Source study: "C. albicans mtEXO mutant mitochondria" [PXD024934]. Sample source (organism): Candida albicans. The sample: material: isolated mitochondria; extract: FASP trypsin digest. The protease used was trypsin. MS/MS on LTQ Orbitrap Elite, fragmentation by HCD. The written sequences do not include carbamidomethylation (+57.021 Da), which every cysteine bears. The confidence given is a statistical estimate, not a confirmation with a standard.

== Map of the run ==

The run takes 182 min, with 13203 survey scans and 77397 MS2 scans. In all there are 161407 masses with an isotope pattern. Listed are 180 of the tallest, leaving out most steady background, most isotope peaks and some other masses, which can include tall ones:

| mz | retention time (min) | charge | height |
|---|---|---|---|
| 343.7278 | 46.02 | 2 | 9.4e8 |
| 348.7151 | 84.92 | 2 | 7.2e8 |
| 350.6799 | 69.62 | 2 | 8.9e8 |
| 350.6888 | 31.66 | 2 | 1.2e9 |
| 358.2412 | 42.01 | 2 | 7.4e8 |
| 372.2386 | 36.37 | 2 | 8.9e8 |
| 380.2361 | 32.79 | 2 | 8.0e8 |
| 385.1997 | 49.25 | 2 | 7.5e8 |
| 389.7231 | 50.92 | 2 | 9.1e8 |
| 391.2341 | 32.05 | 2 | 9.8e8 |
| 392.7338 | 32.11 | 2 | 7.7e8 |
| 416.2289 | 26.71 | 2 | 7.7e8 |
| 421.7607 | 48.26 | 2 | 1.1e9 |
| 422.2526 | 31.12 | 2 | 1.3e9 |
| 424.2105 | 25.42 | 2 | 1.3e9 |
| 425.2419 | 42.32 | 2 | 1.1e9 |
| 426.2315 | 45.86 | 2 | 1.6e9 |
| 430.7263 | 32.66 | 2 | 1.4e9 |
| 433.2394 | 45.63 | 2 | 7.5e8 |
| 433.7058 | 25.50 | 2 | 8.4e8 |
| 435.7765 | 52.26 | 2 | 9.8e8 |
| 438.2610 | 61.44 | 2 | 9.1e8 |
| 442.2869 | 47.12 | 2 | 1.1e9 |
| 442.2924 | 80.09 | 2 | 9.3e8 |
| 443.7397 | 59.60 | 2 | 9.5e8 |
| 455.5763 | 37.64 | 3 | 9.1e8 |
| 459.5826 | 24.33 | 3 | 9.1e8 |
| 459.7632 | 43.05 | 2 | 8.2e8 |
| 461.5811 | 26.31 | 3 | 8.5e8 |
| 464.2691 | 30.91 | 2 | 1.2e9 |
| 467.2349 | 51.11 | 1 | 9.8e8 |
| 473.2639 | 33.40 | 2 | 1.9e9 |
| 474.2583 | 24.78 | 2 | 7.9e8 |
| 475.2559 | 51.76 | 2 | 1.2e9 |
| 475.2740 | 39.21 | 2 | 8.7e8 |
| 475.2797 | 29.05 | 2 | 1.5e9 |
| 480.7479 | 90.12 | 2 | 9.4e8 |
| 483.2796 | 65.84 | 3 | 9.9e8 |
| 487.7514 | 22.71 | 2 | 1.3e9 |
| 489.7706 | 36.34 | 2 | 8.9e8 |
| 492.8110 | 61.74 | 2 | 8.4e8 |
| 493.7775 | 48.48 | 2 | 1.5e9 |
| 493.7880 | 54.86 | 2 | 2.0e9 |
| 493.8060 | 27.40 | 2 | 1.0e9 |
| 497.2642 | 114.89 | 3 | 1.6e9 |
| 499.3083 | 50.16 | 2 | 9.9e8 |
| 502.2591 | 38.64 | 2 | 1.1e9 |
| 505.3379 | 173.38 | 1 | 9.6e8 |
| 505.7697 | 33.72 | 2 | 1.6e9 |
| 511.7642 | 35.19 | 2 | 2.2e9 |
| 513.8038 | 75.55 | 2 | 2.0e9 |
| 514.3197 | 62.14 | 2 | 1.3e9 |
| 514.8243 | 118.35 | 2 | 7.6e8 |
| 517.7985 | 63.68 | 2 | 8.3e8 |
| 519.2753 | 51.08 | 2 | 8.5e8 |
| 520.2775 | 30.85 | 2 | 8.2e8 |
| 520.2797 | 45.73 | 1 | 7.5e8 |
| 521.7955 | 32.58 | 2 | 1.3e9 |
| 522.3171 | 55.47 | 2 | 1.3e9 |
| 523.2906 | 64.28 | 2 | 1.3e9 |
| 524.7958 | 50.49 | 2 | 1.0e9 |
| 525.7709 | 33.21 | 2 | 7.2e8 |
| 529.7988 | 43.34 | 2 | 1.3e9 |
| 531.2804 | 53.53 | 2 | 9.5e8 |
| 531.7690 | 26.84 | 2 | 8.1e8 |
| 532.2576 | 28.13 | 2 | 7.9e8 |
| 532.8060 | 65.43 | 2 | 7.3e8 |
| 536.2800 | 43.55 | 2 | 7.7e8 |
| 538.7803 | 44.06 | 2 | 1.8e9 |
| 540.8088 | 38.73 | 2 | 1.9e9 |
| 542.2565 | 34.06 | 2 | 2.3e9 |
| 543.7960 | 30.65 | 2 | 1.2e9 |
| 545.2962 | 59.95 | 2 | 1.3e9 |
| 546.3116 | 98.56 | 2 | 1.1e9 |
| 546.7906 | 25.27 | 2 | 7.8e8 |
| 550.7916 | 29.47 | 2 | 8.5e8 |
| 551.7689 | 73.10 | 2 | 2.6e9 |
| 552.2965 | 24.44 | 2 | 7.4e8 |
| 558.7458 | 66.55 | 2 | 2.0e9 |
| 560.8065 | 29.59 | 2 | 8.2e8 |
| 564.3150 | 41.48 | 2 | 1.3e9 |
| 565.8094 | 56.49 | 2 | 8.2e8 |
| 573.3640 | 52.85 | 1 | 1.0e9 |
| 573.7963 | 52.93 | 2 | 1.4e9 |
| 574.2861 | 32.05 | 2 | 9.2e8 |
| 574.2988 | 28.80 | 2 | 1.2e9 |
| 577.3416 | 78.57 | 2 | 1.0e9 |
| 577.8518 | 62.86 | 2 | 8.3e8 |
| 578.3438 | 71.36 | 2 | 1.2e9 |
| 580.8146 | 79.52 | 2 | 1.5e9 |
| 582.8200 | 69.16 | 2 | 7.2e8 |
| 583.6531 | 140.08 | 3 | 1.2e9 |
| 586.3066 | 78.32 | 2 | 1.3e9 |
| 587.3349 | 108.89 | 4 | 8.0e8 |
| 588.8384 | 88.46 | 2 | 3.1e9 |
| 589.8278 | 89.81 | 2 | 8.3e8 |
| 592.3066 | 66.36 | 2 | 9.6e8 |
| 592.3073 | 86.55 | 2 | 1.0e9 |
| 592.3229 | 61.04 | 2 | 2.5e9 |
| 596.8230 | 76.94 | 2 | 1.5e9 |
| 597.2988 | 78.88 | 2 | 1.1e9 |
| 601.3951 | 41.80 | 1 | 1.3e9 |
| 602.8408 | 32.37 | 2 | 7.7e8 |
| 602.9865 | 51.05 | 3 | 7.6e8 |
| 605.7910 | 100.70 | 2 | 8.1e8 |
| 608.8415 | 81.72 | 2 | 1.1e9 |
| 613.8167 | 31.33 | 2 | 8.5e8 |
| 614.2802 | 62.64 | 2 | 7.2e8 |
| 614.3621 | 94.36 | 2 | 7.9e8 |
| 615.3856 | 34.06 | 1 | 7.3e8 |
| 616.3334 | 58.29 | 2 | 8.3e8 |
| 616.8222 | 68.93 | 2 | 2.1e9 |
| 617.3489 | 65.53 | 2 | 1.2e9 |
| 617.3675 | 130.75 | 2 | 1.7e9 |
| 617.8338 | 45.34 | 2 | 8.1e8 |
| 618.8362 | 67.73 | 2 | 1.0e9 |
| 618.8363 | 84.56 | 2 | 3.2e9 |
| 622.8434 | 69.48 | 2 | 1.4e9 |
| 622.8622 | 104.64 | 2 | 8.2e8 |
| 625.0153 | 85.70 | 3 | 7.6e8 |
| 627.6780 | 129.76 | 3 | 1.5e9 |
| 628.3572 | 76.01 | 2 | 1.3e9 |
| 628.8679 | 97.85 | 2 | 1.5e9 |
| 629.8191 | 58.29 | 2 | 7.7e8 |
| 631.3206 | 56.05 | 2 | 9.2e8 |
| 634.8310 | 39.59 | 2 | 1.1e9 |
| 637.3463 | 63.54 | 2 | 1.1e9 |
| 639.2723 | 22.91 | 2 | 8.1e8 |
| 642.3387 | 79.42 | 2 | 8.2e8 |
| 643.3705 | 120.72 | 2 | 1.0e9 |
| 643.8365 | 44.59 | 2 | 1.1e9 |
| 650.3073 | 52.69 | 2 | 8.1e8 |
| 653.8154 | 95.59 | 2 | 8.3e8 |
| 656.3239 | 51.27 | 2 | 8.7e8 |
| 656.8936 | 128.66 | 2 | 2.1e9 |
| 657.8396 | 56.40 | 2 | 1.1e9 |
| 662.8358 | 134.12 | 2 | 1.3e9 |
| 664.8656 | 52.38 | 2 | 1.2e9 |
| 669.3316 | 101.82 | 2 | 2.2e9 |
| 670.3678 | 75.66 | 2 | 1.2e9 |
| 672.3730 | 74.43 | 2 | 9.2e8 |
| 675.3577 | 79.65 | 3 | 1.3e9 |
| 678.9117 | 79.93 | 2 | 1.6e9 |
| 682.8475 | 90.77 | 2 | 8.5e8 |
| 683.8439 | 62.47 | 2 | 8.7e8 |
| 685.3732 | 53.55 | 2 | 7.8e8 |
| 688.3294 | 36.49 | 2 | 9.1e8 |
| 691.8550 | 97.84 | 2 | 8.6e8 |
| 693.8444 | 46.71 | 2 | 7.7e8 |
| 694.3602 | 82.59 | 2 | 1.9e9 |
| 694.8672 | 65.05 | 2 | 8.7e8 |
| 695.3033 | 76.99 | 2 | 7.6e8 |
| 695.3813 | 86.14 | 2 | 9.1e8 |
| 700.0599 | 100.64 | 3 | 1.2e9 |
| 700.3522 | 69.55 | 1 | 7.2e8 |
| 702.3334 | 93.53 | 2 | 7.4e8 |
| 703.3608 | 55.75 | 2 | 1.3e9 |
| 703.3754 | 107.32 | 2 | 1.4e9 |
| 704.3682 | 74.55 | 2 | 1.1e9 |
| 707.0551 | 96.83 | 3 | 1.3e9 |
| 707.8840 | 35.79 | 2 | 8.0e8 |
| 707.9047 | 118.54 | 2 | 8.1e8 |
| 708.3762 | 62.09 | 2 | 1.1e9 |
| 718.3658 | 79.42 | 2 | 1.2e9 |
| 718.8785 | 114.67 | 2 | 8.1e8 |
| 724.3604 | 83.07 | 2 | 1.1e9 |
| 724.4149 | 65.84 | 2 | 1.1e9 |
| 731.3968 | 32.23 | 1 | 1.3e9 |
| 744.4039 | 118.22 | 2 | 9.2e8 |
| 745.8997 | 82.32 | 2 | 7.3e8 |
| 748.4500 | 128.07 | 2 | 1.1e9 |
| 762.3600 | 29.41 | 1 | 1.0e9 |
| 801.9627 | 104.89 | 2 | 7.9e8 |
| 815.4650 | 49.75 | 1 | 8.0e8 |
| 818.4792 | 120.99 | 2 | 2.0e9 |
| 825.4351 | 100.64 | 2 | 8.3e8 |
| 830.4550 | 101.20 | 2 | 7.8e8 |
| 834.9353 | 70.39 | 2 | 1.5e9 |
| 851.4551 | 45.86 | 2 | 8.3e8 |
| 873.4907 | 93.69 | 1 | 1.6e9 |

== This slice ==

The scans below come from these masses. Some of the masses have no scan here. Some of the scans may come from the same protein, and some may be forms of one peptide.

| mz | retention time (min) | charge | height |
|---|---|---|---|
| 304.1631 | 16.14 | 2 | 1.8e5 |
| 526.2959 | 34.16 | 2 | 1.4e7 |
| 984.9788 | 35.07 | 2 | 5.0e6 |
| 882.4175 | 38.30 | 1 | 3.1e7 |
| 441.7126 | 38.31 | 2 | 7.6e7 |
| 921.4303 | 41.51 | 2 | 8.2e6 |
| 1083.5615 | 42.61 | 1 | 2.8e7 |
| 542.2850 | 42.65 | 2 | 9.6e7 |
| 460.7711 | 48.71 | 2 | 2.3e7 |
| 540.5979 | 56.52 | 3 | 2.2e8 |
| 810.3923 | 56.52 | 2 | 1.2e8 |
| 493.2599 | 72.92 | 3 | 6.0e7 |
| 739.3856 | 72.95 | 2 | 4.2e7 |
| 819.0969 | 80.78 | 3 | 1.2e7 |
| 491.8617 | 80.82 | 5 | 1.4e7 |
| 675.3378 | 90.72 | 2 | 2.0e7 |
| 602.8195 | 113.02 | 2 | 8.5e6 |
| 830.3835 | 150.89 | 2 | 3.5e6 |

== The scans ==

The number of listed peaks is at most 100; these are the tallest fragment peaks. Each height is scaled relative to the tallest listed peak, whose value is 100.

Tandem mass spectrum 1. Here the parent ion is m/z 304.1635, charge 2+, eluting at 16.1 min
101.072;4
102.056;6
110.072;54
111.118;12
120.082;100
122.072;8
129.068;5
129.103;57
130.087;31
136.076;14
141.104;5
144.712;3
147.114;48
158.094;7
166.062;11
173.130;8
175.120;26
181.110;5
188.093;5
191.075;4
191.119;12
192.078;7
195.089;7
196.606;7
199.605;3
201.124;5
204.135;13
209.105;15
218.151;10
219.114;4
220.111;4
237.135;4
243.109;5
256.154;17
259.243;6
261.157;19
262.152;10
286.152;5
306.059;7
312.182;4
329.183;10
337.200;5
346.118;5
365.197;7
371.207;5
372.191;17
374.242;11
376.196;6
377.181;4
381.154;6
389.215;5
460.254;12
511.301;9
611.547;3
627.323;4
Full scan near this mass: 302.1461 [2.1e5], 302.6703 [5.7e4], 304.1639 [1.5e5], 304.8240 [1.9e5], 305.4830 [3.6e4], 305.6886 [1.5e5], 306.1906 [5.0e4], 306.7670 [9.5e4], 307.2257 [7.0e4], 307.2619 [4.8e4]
Peak identities: no ion series assigned
What it could be: unknown

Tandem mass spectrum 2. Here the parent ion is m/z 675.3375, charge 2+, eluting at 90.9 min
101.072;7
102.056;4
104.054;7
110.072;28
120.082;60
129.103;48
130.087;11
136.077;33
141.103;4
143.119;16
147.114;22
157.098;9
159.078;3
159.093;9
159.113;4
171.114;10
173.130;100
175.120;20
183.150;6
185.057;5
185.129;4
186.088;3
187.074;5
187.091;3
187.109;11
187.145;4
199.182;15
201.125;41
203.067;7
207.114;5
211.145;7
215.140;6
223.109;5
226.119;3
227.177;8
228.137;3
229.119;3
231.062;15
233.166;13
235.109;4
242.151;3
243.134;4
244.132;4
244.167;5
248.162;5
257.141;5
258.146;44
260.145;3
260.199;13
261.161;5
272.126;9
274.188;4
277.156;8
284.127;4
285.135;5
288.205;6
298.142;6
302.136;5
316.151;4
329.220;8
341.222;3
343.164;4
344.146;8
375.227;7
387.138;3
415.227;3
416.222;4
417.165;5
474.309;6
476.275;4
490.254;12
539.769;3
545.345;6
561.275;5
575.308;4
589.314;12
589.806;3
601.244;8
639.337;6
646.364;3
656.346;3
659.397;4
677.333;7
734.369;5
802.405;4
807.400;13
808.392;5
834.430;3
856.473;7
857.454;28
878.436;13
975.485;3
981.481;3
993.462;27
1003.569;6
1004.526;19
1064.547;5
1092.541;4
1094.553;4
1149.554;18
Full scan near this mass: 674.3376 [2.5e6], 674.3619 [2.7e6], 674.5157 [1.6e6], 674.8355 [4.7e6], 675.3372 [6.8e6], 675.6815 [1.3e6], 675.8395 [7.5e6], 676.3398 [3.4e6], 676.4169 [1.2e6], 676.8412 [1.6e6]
Peak identities: 104.054 is immonium M; 129.103 is y1-H2O; 130.087 is y1-NH3; 147.114 is y1; 173.130 is a2; 201.125 is b2; 258.146 is b3; 260.199 is y2; 272.126 is int. GVD; 284.127 is int. SVD-H2O; 302.136 is int. SVD; 343.164 is int. GVDA; 344.146 is int. DDL; 375.227 is y3; 417.165 is int. SVDD; 490.254 is y4; 807.400 is y7; 878.436 is y8; 993.462 is y9; 1092.541 is y10; 1149.554 is y11
What it could be:
1. SLGVDAMSVDDLK [0.99]
From: Large ribosomal subunit protein uL1 (RPL10A, Q9UVJ4)

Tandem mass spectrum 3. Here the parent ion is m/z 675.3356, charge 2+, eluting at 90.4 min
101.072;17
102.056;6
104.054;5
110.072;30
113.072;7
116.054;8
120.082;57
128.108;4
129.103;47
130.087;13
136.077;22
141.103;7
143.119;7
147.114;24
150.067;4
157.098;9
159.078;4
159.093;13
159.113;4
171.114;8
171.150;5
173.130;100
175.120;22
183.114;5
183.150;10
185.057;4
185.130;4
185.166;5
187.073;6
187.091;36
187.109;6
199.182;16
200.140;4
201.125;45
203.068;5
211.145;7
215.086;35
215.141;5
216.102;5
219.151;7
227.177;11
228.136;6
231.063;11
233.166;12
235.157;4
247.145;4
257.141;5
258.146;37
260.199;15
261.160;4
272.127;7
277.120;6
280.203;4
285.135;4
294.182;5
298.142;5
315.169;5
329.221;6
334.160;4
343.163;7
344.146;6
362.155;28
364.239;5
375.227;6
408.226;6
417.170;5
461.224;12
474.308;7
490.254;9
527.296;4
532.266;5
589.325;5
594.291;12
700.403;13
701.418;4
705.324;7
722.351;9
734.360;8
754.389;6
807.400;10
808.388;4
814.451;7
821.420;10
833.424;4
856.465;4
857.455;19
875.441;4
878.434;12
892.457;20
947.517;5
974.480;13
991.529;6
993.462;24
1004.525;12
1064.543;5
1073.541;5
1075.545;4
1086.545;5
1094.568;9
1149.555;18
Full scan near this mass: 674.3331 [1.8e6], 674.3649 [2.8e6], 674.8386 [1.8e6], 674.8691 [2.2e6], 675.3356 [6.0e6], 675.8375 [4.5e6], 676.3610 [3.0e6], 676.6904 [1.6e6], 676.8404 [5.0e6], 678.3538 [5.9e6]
Same precursor as scan 2. Recurring here: that scan's y1, y2, y3, y4, y7, y8, y9 and y11.
Peak identities: 104.054 is immonium M; 129.103 is y1-H2O; 130.087 is y1-NH3; 147.114 is y1; 173.130 is a2; 183.114 is b2-H2O; 201.125 is b2; 258.146 is b3; 260.199 is y2; 272.127 is int. GVD; 343.163 is int. GVDA; 344.146 is int. DDL; 375.227 is y3; 490.254 is y4; 589.325 is y5; 807.400 is y7; 878.434 is y8; 993.462 is y9; 1149.555 is y11
What it could be:
1. SLGVDAMSVDDLK [0.99]
From: Large ribosomal subunit protein uL1 (RPL10A, Q9UVJ4)

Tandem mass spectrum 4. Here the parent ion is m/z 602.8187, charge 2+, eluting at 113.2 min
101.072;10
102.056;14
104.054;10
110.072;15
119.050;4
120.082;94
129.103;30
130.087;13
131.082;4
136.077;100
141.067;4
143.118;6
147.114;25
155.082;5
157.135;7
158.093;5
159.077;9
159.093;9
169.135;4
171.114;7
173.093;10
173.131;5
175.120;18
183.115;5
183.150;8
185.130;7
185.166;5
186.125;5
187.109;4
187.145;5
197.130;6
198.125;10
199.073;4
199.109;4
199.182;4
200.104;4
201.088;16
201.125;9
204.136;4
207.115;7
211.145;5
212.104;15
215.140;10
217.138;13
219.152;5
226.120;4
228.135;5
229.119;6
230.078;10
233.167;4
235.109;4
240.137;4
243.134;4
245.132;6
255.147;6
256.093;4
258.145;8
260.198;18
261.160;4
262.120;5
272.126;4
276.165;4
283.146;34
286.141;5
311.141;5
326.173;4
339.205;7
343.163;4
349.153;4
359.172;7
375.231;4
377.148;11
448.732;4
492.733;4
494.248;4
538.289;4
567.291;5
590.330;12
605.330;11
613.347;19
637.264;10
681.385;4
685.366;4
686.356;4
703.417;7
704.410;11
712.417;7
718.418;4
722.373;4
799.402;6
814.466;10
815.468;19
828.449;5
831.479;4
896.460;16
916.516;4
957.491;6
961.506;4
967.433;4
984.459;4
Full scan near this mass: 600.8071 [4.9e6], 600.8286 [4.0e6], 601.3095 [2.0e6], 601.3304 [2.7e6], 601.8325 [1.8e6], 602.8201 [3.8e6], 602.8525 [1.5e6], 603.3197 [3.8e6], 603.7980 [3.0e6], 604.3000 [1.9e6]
Peak identities: 104.054 is immonium M; 129.103 is y1-H2O; 130.087 is y1-NH3; 131.082 is a2; 141.067 is b2-H2O; 147.114 is y1; 159.077 is b2; 256.093 is b3-NH3; 260.198 is y2; 704.410 is y6
What it could be:
1. TGNDLVDMVLK [0.90]
From: Smr domain-containing protein (CAALFM_C206920CA, Q59Z54)

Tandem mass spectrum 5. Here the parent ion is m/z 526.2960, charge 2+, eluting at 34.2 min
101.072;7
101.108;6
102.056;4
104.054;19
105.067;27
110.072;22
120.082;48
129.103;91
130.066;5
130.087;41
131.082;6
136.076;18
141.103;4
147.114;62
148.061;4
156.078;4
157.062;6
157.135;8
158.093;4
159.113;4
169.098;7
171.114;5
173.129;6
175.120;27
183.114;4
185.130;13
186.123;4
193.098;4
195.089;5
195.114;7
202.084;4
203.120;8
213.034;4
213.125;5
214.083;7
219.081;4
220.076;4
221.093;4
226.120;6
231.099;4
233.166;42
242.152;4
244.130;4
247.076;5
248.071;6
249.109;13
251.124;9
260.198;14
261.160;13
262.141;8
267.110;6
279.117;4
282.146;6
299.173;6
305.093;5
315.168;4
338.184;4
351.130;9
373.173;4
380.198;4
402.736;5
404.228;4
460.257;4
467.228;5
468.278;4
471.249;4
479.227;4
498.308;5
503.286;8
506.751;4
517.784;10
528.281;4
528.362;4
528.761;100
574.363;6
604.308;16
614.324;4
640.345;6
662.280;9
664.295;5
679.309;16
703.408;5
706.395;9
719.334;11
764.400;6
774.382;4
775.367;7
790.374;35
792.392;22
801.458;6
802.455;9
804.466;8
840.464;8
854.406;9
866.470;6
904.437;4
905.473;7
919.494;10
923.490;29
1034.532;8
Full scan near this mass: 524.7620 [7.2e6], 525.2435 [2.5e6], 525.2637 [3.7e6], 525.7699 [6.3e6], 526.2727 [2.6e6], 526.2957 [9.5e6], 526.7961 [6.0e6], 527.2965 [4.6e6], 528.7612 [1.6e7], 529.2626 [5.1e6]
Peak identities: 101.108 is a1; 102.056 is immonium E; 129.103 is y1-H2O; 130.087 is y1-NH3; 136.076 is immonium Y; 147.114 is y1; 169.098 is b2-NH3; 186.123 is b2; 260.198 is y2; 315.168 is int. SNL; 517.784 is precursor-NH3^2+; 574.363 is y5; 662.280 is b6-NH3; 679.309 is b6; 703.408 is y6; 764.400 is a7; 774.382 is b7-H2O; 775.367 is b7-NH3; 792.392 is b7; 866.470 is y7; 905.473 is b8; 923.490 is y8
What it could be:
1. KGYESNLLK [0.99]
From: Vacuolar-sorting protein SNF7 (SNF7, Q5ABD0)

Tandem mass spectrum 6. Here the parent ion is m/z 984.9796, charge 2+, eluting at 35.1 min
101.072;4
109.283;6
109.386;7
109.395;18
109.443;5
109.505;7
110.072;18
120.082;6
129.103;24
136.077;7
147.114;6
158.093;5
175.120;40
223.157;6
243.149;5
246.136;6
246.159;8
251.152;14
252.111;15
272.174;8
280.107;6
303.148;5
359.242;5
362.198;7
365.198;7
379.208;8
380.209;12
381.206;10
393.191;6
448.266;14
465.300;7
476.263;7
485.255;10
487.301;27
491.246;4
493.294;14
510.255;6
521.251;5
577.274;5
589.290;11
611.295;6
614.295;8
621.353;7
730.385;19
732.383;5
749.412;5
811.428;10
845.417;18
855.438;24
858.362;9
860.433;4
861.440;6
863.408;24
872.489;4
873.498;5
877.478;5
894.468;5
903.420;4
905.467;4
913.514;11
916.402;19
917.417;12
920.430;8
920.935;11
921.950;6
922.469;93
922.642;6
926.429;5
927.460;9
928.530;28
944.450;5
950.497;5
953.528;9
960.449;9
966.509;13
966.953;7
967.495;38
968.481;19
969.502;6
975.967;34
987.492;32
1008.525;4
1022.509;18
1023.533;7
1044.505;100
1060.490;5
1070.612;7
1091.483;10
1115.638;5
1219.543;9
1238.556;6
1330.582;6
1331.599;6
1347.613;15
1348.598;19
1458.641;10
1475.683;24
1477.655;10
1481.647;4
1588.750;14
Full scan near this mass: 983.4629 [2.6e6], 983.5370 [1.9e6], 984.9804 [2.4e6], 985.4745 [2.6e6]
Peak identities: 101.072 is immonium Q; 110.072 is immonium H; 158.093 is y1-NH3; 175.120 is y1; 243.149 is b2; 246.159 is y2; 359.242 is y3; 362.198 is b3-H2O; 365.198 is int. NHL; 380.209 is b3; 465.300 is a4; 476.263 is b4-NH3; 487.301 is y4; 493.294 is b4; 621.353 is b5; 730.385 is y6; 732.383 is b6-NH3; 749.412 is b6; 845.417 is y7; 860.433 is b7-NH3; 861.440 is b7-NH3 isotope; 863.408 is y14^2+; 877.478 is b7; 920.430 is y15^2+; 920.935 is y15^2+ isotope; 960.449 is y8; 975.967 is precursor-NH3^2+; 1008.525 is b8; 1091.483 is y9; 1219.543 is y10; 1238.556 is b10; 1330.582 is y11-NH3; 1347.613 is y11; 1348.598 is b11-H2O; 1458.641 is y12-NH3; 1475.683 is y12; 1481.647 is b12; 1588.750 is y13
What it could be:
1. KNHLQQQMDDQDQLAR picked at isotope +1 [0.99]
From: Vacuolar-sorting protein SNF7 (SNF7, Q5ABD0)

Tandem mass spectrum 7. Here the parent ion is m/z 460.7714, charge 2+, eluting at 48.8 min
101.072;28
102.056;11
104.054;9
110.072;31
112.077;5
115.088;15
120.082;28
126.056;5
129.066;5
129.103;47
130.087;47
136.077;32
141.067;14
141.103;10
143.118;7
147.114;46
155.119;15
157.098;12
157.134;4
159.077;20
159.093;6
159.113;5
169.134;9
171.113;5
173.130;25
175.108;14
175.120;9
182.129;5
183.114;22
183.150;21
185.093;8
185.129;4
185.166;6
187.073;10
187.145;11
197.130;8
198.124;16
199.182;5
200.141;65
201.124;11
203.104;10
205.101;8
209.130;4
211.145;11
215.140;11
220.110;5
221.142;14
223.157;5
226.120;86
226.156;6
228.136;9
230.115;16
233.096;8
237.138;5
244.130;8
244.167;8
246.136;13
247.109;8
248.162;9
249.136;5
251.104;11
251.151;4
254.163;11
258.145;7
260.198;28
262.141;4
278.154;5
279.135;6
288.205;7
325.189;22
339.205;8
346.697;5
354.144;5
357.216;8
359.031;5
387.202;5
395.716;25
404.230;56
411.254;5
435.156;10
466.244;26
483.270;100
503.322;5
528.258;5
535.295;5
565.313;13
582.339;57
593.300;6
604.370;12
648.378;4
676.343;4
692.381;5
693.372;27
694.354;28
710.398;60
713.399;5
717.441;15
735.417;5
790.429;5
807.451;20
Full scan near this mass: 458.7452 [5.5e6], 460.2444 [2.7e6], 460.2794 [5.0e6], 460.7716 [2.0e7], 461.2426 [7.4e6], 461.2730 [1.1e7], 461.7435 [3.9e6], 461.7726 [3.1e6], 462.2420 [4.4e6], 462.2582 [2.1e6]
Peak identities: 101.072 is immonium Q; 183.150 is a2; 211.145 is b2; 230.115 is y2; 325.189 is int. PQV; 339.205 is b3; 395.716 is y7-NH3^2+; 404.230 is y7^2+; 466.244 is y4-NH3; 483.270 is y4; 565.313 is y5-NH3; 582.339 is y5; 693.372 is y6-NH3; 710.398 is y6; 790.429 is y7-NH3; 807.451 is y7
What it could be:
1. LPQVPRPN [0.98]
From: Large ribosomal subunit protein uL1 (RPL10A, Q9UVJ4)

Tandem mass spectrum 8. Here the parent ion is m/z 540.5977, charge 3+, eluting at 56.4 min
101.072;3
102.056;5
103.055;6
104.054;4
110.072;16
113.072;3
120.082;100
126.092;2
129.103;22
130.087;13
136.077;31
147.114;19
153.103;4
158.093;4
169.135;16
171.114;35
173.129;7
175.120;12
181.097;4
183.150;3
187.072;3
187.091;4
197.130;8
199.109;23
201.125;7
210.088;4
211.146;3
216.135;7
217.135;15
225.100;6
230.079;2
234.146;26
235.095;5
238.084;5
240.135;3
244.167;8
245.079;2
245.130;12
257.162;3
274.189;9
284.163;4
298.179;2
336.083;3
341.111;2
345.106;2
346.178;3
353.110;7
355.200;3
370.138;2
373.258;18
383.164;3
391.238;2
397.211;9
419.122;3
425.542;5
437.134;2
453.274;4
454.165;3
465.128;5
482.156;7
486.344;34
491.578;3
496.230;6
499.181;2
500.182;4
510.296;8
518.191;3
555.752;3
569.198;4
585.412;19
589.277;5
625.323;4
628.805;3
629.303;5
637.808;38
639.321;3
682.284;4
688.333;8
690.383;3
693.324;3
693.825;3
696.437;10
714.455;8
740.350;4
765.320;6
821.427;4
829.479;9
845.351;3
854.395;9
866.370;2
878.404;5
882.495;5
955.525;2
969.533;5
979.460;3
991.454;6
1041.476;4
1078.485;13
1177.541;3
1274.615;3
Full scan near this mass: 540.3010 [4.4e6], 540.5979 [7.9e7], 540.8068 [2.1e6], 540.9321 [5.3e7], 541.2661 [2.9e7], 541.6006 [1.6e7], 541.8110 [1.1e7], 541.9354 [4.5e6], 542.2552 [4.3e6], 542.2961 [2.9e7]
Peak identities: 110.072 is immonium H; 120.082 is immonium F; 129.103 is y1-H2O; 130.087 is y1-NH3; 136.077 is immonium Y; 147.114 is y1; 169.135 is int. PV-CO; 197.130 is int. PV; 199.109 is y3^2+; 216.135 is y2-H2O; 217.135 is a2; 225.100 is int. SH; 230.079 is int. ND; 234.146 is y2; 245.130 is b2; 284.163 is int. PVS; 298.179 is int. TPV; 345.106 is int. NDD; 346.178 is b3; 397.211 is y3; 425.542 is y11^3+; 491.578 is y13^3+; 496.230 is y8^2+; 510.296 is y4; 555.752 is b10^2+; 589.277 is y10^2+; 625.323 is y5; 628.805 is y11-H2O^2+; 629.303 is y11-H2O^2+ isotope; 637.808 is y11^2+; 688.333 is y12^2+; 693.825 is b12^2+; 740.350 is y6; 854.395 is y7; 991.454 is y8; 1078.485 is y9; 1274.615 is y11
What it could be:
1. FPTPVSHNDDLYSK [0.99]
From: Large ribosomal subunit protein uL1 (RPL10A, Q9UVJ4)

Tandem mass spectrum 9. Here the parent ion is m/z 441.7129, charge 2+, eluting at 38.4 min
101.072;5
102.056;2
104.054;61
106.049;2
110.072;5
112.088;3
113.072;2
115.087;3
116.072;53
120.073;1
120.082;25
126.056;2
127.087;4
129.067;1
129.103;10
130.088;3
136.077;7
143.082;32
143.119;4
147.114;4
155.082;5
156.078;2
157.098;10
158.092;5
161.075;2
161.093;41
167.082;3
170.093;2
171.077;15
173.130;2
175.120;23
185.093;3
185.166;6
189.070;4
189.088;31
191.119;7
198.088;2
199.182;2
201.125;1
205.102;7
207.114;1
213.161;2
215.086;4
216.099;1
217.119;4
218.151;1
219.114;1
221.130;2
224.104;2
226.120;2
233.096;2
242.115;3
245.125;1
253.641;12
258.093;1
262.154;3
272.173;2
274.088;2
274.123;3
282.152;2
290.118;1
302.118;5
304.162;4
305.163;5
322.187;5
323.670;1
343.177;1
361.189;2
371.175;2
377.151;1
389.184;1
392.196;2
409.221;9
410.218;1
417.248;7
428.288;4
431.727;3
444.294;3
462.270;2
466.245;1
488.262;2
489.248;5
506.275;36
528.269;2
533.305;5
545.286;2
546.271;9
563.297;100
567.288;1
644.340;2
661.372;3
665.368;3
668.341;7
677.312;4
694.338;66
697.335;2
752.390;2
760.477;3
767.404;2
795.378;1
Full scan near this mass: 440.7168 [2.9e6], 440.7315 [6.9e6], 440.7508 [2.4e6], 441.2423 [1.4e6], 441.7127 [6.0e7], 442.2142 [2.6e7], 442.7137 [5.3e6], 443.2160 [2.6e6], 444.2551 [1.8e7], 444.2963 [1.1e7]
Peak identities: 104.054 is immonium M; 112.088 is immonium R-NH3; 120.082 is immonium F; 127.087 is int. GP-CO; 155.082 is int. GP; 157.098 is int. PS-CO; 158.092 is y1-NH3; 161.075 is int. MG-CO; 161.093 is a2; 167.082 is int. PS-H2O; 171.077 is b2-H2O; 175.120 is y1; 185.093 is int. PS; 189.070 is int. MG; 189.088 is b2; 205.102 is int. TM-CO; 215.086 is int. TM-H2O; 224.104 is int. GPS-H2O; 233.096 is int. TM; 242.115 is int. GPS; 245.125 is y4-NH3^2+; 253.641 is y4^2+; 282.152 is y5^2+; 290.118 is int. TMG; 302.118 is b3-H2O; 305.163 is y2-NH3; 322.187 is y2; 377.151 is b4; 389.184 is int. GPSF; 392.196 is y3-NH3; 409.221 is y3; 488.262 is y4-H2O; 489.248 is y4-NH3; 506.275 is y4; 545.286 is y5-H2O; 546.271 is y5-NH3; 563.297 is y5; 677.312 is y6-NH3; 694.338 is y6; 795.378 is y7
What it could be:
1. STMGPSFR [0.99]
From: Large ribosomal subunit protein uL1 (RPL10A, Q9UVJ4)

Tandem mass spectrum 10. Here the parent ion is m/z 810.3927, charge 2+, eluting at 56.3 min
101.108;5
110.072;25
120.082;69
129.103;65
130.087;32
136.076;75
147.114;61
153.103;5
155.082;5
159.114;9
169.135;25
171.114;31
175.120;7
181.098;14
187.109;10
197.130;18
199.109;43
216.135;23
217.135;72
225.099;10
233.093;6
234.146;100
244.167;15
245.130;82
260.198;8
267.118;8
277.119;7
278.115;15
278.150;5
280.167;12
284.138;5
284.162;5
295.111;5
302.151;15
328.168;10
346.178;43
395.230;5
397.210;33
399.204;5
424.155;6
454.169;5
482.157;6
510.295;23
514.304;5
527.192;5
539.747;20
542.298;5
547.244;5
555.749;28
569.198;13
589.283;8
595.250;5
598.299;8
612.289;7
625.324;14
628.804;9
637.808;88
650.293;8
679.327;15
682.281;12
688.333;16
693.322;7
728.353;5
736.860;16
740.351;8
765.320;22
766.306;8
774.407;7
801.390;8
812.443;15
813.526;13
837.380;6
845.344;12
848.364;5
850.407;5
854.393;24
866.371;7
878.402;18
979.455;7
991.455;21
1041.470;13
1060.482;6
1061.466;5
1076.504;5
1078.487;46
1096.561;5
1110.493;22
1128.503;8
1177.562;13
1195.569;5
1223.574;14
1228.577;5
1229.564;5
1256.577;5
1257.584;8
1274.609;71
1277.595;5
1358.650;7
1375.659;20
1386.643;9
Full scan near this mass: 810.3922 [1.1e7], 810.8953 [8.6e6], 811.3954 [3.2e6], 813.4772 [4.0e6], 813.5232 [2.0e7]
Same neutral mass as scan 8, at another charge and at about the same time. The peaks in common include that scan's y6, y7, y8, y9, y10^2+, y11, y11^2+ and y12^2+.
Peak identities: 101.108 is immonium K; 110.072 is immonium H; 120.082 is immonium F; 129.103 is y1-H2O; 130.087 is y1-NH3; 136.076 is immonium Y; 147.114 is y1; 159.114 is int. VS-CO; 169.135 is int. PV-CO; 171.114 is int. PT-CO; 181.098 is int. PT-H2O; 187.109 is int. VS; 197.130 is int. PV; 199.109 is int. PT; 216.135 is y2-H2O; 217.135 is a2; 225.099 is int. SH; 234.146 is y2; 245.130 is b2; 284.162 is int. PVS; 328.168 is b3-H2O; 346.178 is b3; 395.230 is int. PTPV; 397.210 is y3; 454.169 is int. SHND; 510.295 is y4; 514.304 is a5; 539.747 is y9^2+; 542.298 is b5; 555.749 is b10^2+; 589.283 is y10^2+; 612.289 is b11^2+; 625.324 is y5; 628.804 is y11-H2O^2+; 637.808 is y11^2+; 650.293 is int. PVSHND; 679.327 is y12-H2O^2+; 688.333 is y12^2+; 728.353 is y13-NH3^2+; 736.860 is y13^2+; 740.351 is y6; 801.390 is precursor-H2O^2+; 854.393 is y7; 991.455 is y8; 1060.482 is y9-H2O; 1061.466 is y9-NH3; 1078.487 is y9; 1110.493 is b10; 1177.562 is y10; 1223.574 is b11; 1257.584 is y11-NH3; 1274.609 is y11; 1358.650 is a12; 1375.659 is y12; 1386.643 is b12
What it could be:
1. FPTPVSHNDDLYSK [0.99]
From: Large ribosomal subunit protein uL1 (RPL10A, Q9UVJ4)

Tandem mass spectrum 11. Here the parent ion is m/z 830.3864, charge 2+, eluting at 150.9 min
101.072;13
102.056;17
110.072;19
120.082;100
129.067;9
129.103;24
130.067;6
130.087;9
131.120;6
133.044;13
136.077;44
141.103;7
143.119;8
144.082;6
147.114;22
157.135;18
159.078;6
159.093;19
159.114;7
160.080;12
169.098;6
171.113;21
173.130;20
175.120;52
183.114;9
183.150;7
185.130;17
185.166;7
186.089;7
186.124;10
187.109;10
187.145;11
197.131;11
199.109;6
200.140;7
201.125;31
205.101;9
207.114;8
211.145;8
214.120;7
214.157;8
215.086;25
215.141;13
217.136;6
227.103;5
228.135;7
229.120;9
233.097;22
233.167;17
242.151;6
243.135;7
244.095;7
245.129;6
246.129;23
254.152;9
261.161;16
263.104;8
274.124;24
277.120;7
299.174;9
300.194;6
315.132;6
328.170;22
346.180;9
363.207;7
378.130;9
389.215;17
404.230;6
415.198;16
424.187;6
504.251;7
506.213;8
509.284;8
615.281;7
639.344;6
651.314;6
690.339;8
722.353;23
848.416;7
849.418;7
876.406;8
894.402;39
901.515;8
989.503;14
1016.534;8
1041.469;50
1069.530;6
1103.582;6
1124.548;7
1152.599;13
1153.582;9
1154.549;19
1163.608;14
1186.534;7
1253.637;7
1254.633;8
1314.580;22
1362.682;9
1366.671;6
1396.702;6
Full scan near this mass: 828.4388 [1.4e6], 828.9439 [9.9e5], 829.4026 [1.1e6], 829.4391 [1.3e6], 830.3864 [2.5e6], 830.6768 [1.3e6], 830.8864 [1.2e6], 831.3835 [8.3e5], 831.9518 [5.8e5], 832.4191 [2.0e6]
Peak identities: 120.082 is immonium F; 133.044 is immonium C(cam); 175.120 is y1; 205.101 is a2; 215.086 is b2-H2O; 233.097 is b2; 244.095 is int. GDA; 328.170 is b3-H2O; 346.180 is b3; 389.215 is y3; 504.251 is y4; 506.213 is b4; 651.314 is y5; 722.353 is y6; 894.402 is y8; 1041.469 is y9; 1154.549 is y10; 1314.580 is y11
What it could be:
1. MTICIFGDAFDVDR [0.99]
From: Large ribosomal subunit protein uL1 (RPL10A, Q9UVJ4)

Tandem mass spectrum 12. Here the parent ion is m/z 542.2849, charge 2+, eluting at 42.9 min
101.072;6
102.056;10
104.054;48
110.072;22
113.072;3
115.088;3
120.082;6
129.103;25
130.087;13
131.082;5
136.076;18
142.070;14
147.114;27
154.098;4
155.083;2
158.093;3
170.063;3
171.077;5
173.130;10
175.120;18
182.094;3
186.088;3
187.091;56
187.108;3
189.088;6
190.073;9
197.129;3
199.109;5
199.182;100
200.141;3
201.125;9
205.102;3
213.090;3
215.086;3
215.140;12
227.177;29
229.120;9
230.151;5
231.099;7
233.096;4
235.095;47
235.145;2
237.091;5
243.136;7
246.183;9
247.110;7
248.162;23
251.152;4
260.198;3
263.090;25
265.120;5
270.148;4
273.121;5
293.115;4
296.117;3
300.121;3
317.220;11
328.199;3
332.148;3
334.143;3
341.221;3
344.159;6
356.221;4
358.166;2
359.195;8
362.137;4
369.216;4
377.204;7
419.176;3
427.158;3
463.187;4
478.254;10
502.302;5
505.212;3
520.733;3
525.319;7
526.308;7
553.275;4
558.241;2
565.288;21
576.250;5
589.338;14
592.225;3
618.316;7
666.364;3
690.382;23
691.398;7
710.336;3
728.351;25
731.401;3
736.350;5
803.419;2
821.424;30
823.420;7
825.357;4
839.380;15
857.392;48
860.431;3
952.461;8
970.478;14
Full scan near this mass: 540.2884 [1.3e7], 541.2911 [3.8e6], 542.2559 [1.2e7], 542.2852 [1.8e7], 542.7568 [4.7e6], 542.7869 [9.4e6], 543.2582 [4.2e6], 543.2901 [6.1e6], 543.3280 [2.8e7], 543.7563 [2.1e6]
Peak identities: 102.056 is immonium E; 129.103 is y1-H2O; 130.087 is y1-NH3; 136.076 is immonium Y; 147.114 is y1; 199.182 is a2; 227.177 is b2; 230.151 is y2-H2O; 248.162 is y2; 332.148 is int. TET; 356.221 is b3; 359.195 is y3-H2O; 377.204 is y3; 478.254 is y4; 565.288 is y5; 710.336 is y6-H2O; 728.351 is y6; 839.380 is y7-H2O; 857.392 is y7; 952.461 is y8-H2O; 970.478 is y8
What it could be:
1. LLEYSTETK [0.99]
From: Large ribosomal subunit protein uL1 (RPL10A, Q9UVJ4)
Apparently also in the isolation window: MMMTSGQAVK (2+, m/z 542.26): 246.183 is y2; 263.090 is b2; 317.220 is y3; 502.302 is y5; 589.338 is y6; 690.382 is y7; 821.424 is y8

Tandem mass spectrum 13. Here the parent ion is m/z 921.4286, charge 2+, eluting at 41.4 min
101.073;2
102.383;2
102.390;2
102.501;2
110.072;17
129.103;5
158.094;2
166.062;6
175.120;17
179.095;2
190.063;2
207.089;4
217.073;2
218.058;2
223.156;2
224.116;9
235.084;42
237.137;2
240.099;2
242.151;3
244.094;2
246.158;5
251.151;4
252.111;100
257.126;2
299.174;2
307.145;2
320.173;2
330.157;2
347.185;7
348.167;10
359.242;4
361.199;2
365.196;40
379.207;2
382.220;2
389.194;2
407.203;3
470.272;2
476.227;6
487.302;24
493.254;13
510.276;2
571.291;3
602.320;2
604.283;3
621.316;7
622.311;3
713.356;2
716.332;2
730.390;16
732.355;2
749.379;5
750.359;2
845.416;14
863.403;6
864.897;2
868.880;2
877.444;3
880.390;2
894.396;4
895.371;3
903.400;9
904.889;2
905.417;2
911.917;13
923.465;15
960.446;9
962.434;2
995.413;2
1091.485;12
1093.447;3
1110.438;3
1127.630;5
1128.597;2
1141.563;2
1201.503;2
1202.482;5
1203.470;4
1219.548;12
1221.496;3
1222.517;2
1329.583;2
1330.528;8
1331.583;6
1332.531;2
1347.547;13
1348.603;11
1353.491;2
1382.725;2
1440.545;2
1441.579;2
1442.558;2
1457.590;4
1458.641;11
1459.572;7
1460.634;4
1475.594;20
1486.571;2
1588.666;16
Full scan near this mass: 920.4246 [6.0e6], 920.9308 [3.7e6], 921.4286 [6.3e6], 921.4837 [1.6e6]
Peak identities: 101.073 is immonium Q; 110.072 is immonium H; 158.094 is y1-NH3; 175.120 is y1; 223.156 is int. HL-CO; 224.116 is a2; 235.084 is b2-NH3; 242.151 is int. LQ; 244.094 is int. DQ; 246.158 is y2; 251.151 is int. HL; 252.111 is b2; 257.126 is int. QQ; 347.185 is b3-H2O; 348.167 is b3-NH3; 359.242 is y3; 365.196 is b3; 470.272 is y4-NH3; 476.227 is b4-NH3; 487.302 is y4; 493.254 is b4; 604.283 is b5-NH3; 621.316 is b5; 713.356 is y6-NH3; 730.390 is y6; 732.355 is b6-NH3; 749.379 is b6; 845.416 is y7; 863.403 is y14^2+; 911.917 is precursor-NH3^2+; 960.446 is y8; 1091.485 is y9; 1093.447 is b9-NH3; 1219.548 is y10; 1221.496 is b10-NH3; 1329.583 is y11-H2O; 1458.641 is y12-NH3
What it could be:
1. NHLQQQMDDQDQLAR picked at isotope +2 [0.99]
From: Vacuolar-sorting protein SNF7 (SNF7, Q5ABD0)

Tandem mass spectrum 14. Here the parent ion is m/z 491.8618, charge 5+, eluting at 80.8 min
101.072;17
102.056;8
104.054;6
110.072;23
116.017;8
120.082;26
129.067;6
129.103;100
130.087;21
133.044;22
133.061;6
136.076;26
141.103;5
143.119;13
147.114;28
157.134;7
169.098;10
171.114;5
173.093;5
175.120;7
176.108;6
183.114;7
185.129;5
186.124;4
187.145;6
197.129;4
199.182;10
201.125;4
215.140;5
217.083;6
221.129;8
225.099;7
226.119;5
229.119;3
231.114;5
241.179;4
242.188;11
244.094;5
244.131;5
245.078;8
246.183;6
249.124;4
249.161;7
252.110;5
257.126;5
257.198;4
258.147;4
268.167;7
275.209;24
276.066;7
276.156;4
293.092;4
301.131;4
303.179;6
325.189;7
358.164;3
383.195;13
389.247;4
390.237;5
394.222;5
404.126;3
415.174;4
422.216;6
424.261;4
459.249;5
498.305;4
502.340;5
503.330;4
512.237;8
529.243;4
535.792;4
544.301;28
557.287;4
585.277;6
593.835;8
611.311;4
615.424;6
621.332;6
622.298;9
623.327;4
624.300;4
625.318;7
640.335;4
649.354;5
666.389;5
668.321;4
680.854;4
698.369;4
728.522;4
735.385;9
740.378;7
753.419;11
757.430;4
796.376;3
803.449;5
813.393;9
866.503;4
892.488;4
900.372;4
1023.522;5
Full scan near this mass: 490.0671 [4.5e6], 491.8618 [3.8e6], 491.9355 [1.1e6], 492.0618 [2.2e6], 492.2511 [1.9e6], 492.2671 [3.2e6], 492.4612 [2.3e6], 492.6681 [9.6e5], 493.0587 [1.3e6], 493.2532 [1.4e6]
Peak identities: 101.072 is immonium Q; 102.056 is immonium E; 110.072 is immonium H; 129.103 is y1-H2O; 130.087 is y1-NH3; 133.044 is immonium C(cam); 136.076 is immonium Y; 147.114 is y1; 197.129 is b4-NH3^2+; 242.188 is b2; 257.198 is y2-H2O; 268.167 is int. PAV; 275.209 is y2; 358.164 is int. DEL; 383.195 is int. PAVD; 390.237 is y3; 404.126 is int. CDQ; 415.174 is int. NHY; 422.216 is int. GLNH; 459.249 is y7^2+; 512.237 is int. PAVDE; 529.243 is int. HYID; 535.792 is y9-NH3^2+; 544.301 is y9^2+; 593.835 is y10^2+; 611.311 is y15^3+; 649.354 is y5-NH3; 666.389 is y5; 753.419 is b7; 803.449 is y6; 866.503 is b8
What it could be:
1. IKPAVDELCDQVGLNHYIDKK [0.99]
From: Smr domain-containing protein (CAALFM_C206920CA, Q59Z54)

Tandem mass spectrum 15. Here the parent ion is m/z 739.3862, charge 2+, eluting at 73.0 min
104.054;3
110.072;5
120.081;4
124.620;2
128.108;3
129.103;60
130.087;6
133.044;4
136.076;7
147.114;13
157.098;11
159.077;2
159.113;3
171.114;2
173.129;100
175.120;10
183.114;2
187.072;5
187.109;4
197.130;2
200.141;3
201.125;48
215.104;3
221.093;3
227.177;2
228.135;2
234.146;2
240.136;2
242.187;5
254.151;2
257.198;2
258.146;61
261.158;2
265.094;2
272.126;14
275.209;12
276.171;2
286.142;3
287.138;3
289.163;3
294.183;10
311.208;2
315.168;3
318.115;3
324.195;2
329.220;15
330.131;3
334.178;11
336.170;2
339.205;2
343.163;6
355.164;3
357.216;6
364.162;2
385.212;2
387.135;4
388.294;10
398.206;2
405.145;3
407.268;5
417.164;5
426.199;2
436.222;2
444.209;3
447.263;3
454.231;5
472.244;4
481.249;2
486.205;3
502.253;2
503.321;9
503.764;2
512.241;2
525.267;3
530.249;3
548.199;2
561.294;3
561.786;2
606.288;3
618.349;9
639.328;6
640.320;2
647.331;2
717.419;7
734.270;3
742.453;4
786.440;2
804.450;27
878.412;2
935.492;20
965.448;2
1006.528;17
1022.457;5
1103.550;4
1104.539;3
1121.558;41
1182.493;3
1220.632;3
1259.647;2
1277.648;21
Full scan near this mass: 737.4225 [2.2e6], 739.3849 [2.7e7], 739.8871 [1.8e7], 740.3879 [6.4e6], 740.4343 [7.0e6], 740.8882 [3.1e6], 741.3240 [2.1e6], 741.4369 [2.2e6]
Compared with scan 2, the neutral mass is about 128.10 Da heavier. Recurring here: that scan's b2, b3 and y1. Shifted by that mass: scan 2's y2 to 388.294 (y3 here), y3 to 503.321 (y4 here), y4 to 618.349 (y5 here), y7 to 935.492 (y8 here), y8 to 1006.528 (y9 here).
Peak identities: 104.054 is immonium M; 129.103 is y1-H2O; 130.087 is y1-NH3; 147.114 is y1; 157.098 is int. GV; 159.077 is int. DA-CO; 159.113 is int. SV-CO; 171.114 is int. LG; 173.129 is a2; 183.114 is b2-H2O; 187.072 is int. DA; 187.109 is int. SV; 201.125 is b2; 215.104 is int. VD; 240.136 is b3-H2O; 242.187 is int. LK; 257.198 is y2-H2O; 258.146 is b3; 272.126 is int. GVD; 275.209 is y2; 286.142 is int. VDA; 318.115 is int. DAM; 329.220 is a4; 330.131 is int. VDD; 339.205 is b4-H2O; 343.163 is int. GVDA; 357.216 is b4; 385.212 is int. LGVD; 388.294 is y3; 405.145 is int. DAMS; 417.164 is int. SVDD; 454.231 is b5-H2O; 472.244 is b5; 503.321 is y4; 503.764 is y9^2+; 525.267 is b6-H2O; 618.349 is y5; 639.328 is y12^2+; 717.419 is y6; 786.440 is y7-H2O; 804.450 is y7; 935.492 is y8; 1006.528 is y9; 1103.550 is y10-H2O; 1104.539 is y10-NH3; 1121.558 is y10; 1220.632 is y11; 1259.647 is y12-H2O; 1277.648 is y12
What it could be:
1. SLGVDAMSVDDLKK [0.99]
From: Large ribosomal subunit protein uL1 (RPL10A, Q9UVJ4)

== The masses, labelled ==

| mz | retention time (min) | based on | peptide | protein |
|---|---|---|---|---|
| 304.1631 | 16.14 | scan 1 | unlabelled | - |
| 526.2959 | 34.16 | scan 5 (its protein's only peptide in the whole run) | KGYESNLLK | SNF7 (rests on one peptide) |
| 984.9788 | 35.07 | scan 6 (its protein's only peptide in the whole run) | KNHLQQQMDDQDQLAR picked at isotope +1 | SNF7 (rests on one peptide) |
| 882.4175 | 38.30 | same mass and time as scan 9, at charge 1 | STMGPSFR | RPL10A |
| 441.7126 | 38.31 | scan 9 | STMGPSFR | RPL10A |
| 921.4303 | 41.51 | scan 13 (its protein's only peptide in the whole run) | NHLQQQMDDQDQLAR picked at isotope +2 | SNF7 (rests on one peptide) |
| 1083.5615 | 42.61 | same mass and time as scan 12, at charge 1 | LLEYSTETK | RPL10A |
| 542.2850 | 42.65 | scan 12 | LLEYSTETK | RPL10A |
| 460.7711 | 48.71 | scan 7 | LPQVPRPN | RPL10A |
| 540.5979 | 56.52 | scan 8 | FPTPVSHNDDLYSK | RPL10A |
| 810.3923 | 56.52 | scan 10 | FPTPVSHNDDLYSK | RPL10A |
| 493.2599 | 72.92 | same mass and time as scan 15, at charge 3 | SLGVDAMSVDDLKK | RPL10A |
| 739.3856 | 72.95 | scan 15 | SLGVDAMSVDDLKK | RPL10A |
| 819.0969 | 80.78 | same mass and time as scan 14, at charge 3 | IKPAVDELCDQVGLNHYIDKK | Smr domain-containing protein (Q59Z54) |
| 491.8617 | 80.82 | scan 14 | IKPAVDELCDQVGLNHYIDKK | Smr domain-containing protein (Q59Z54) |
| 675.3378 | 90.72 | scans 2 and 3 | SLGVDAMSVDDLK | RPL10A |
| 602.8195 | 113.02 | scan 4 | TGNDLVDMVLK | Smr domain-containing protein (Q59Z54) |
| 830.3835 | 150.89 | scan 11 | MTICIFGDAFDVDR | RPL10A |

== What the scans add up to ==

- Scans 2, 3, 7, 8, 9, 10, 11, 12 and 15: 7 peptides of Large ribosomal subunit protein uL1 (RPL10A, Q9UVJ4). These scans cover residues 16-24, 55-76, 79-92, 134-147 and 208-215 of its 217 residues.
- Scans 4 and 14: 2 peptides of Smr domain-containing protein (CAALFM_C206920CA, Q59Z54). These scans cover residues 145-165 and 237-247 of its 256 residues.
- Scans 5, 6 and 13: 3 peptides of Vacuolar-sorting protein SNF7 (SNF7, Q5ABD0). These scans cover residues 35-50 and 69-77 of its 226 residues.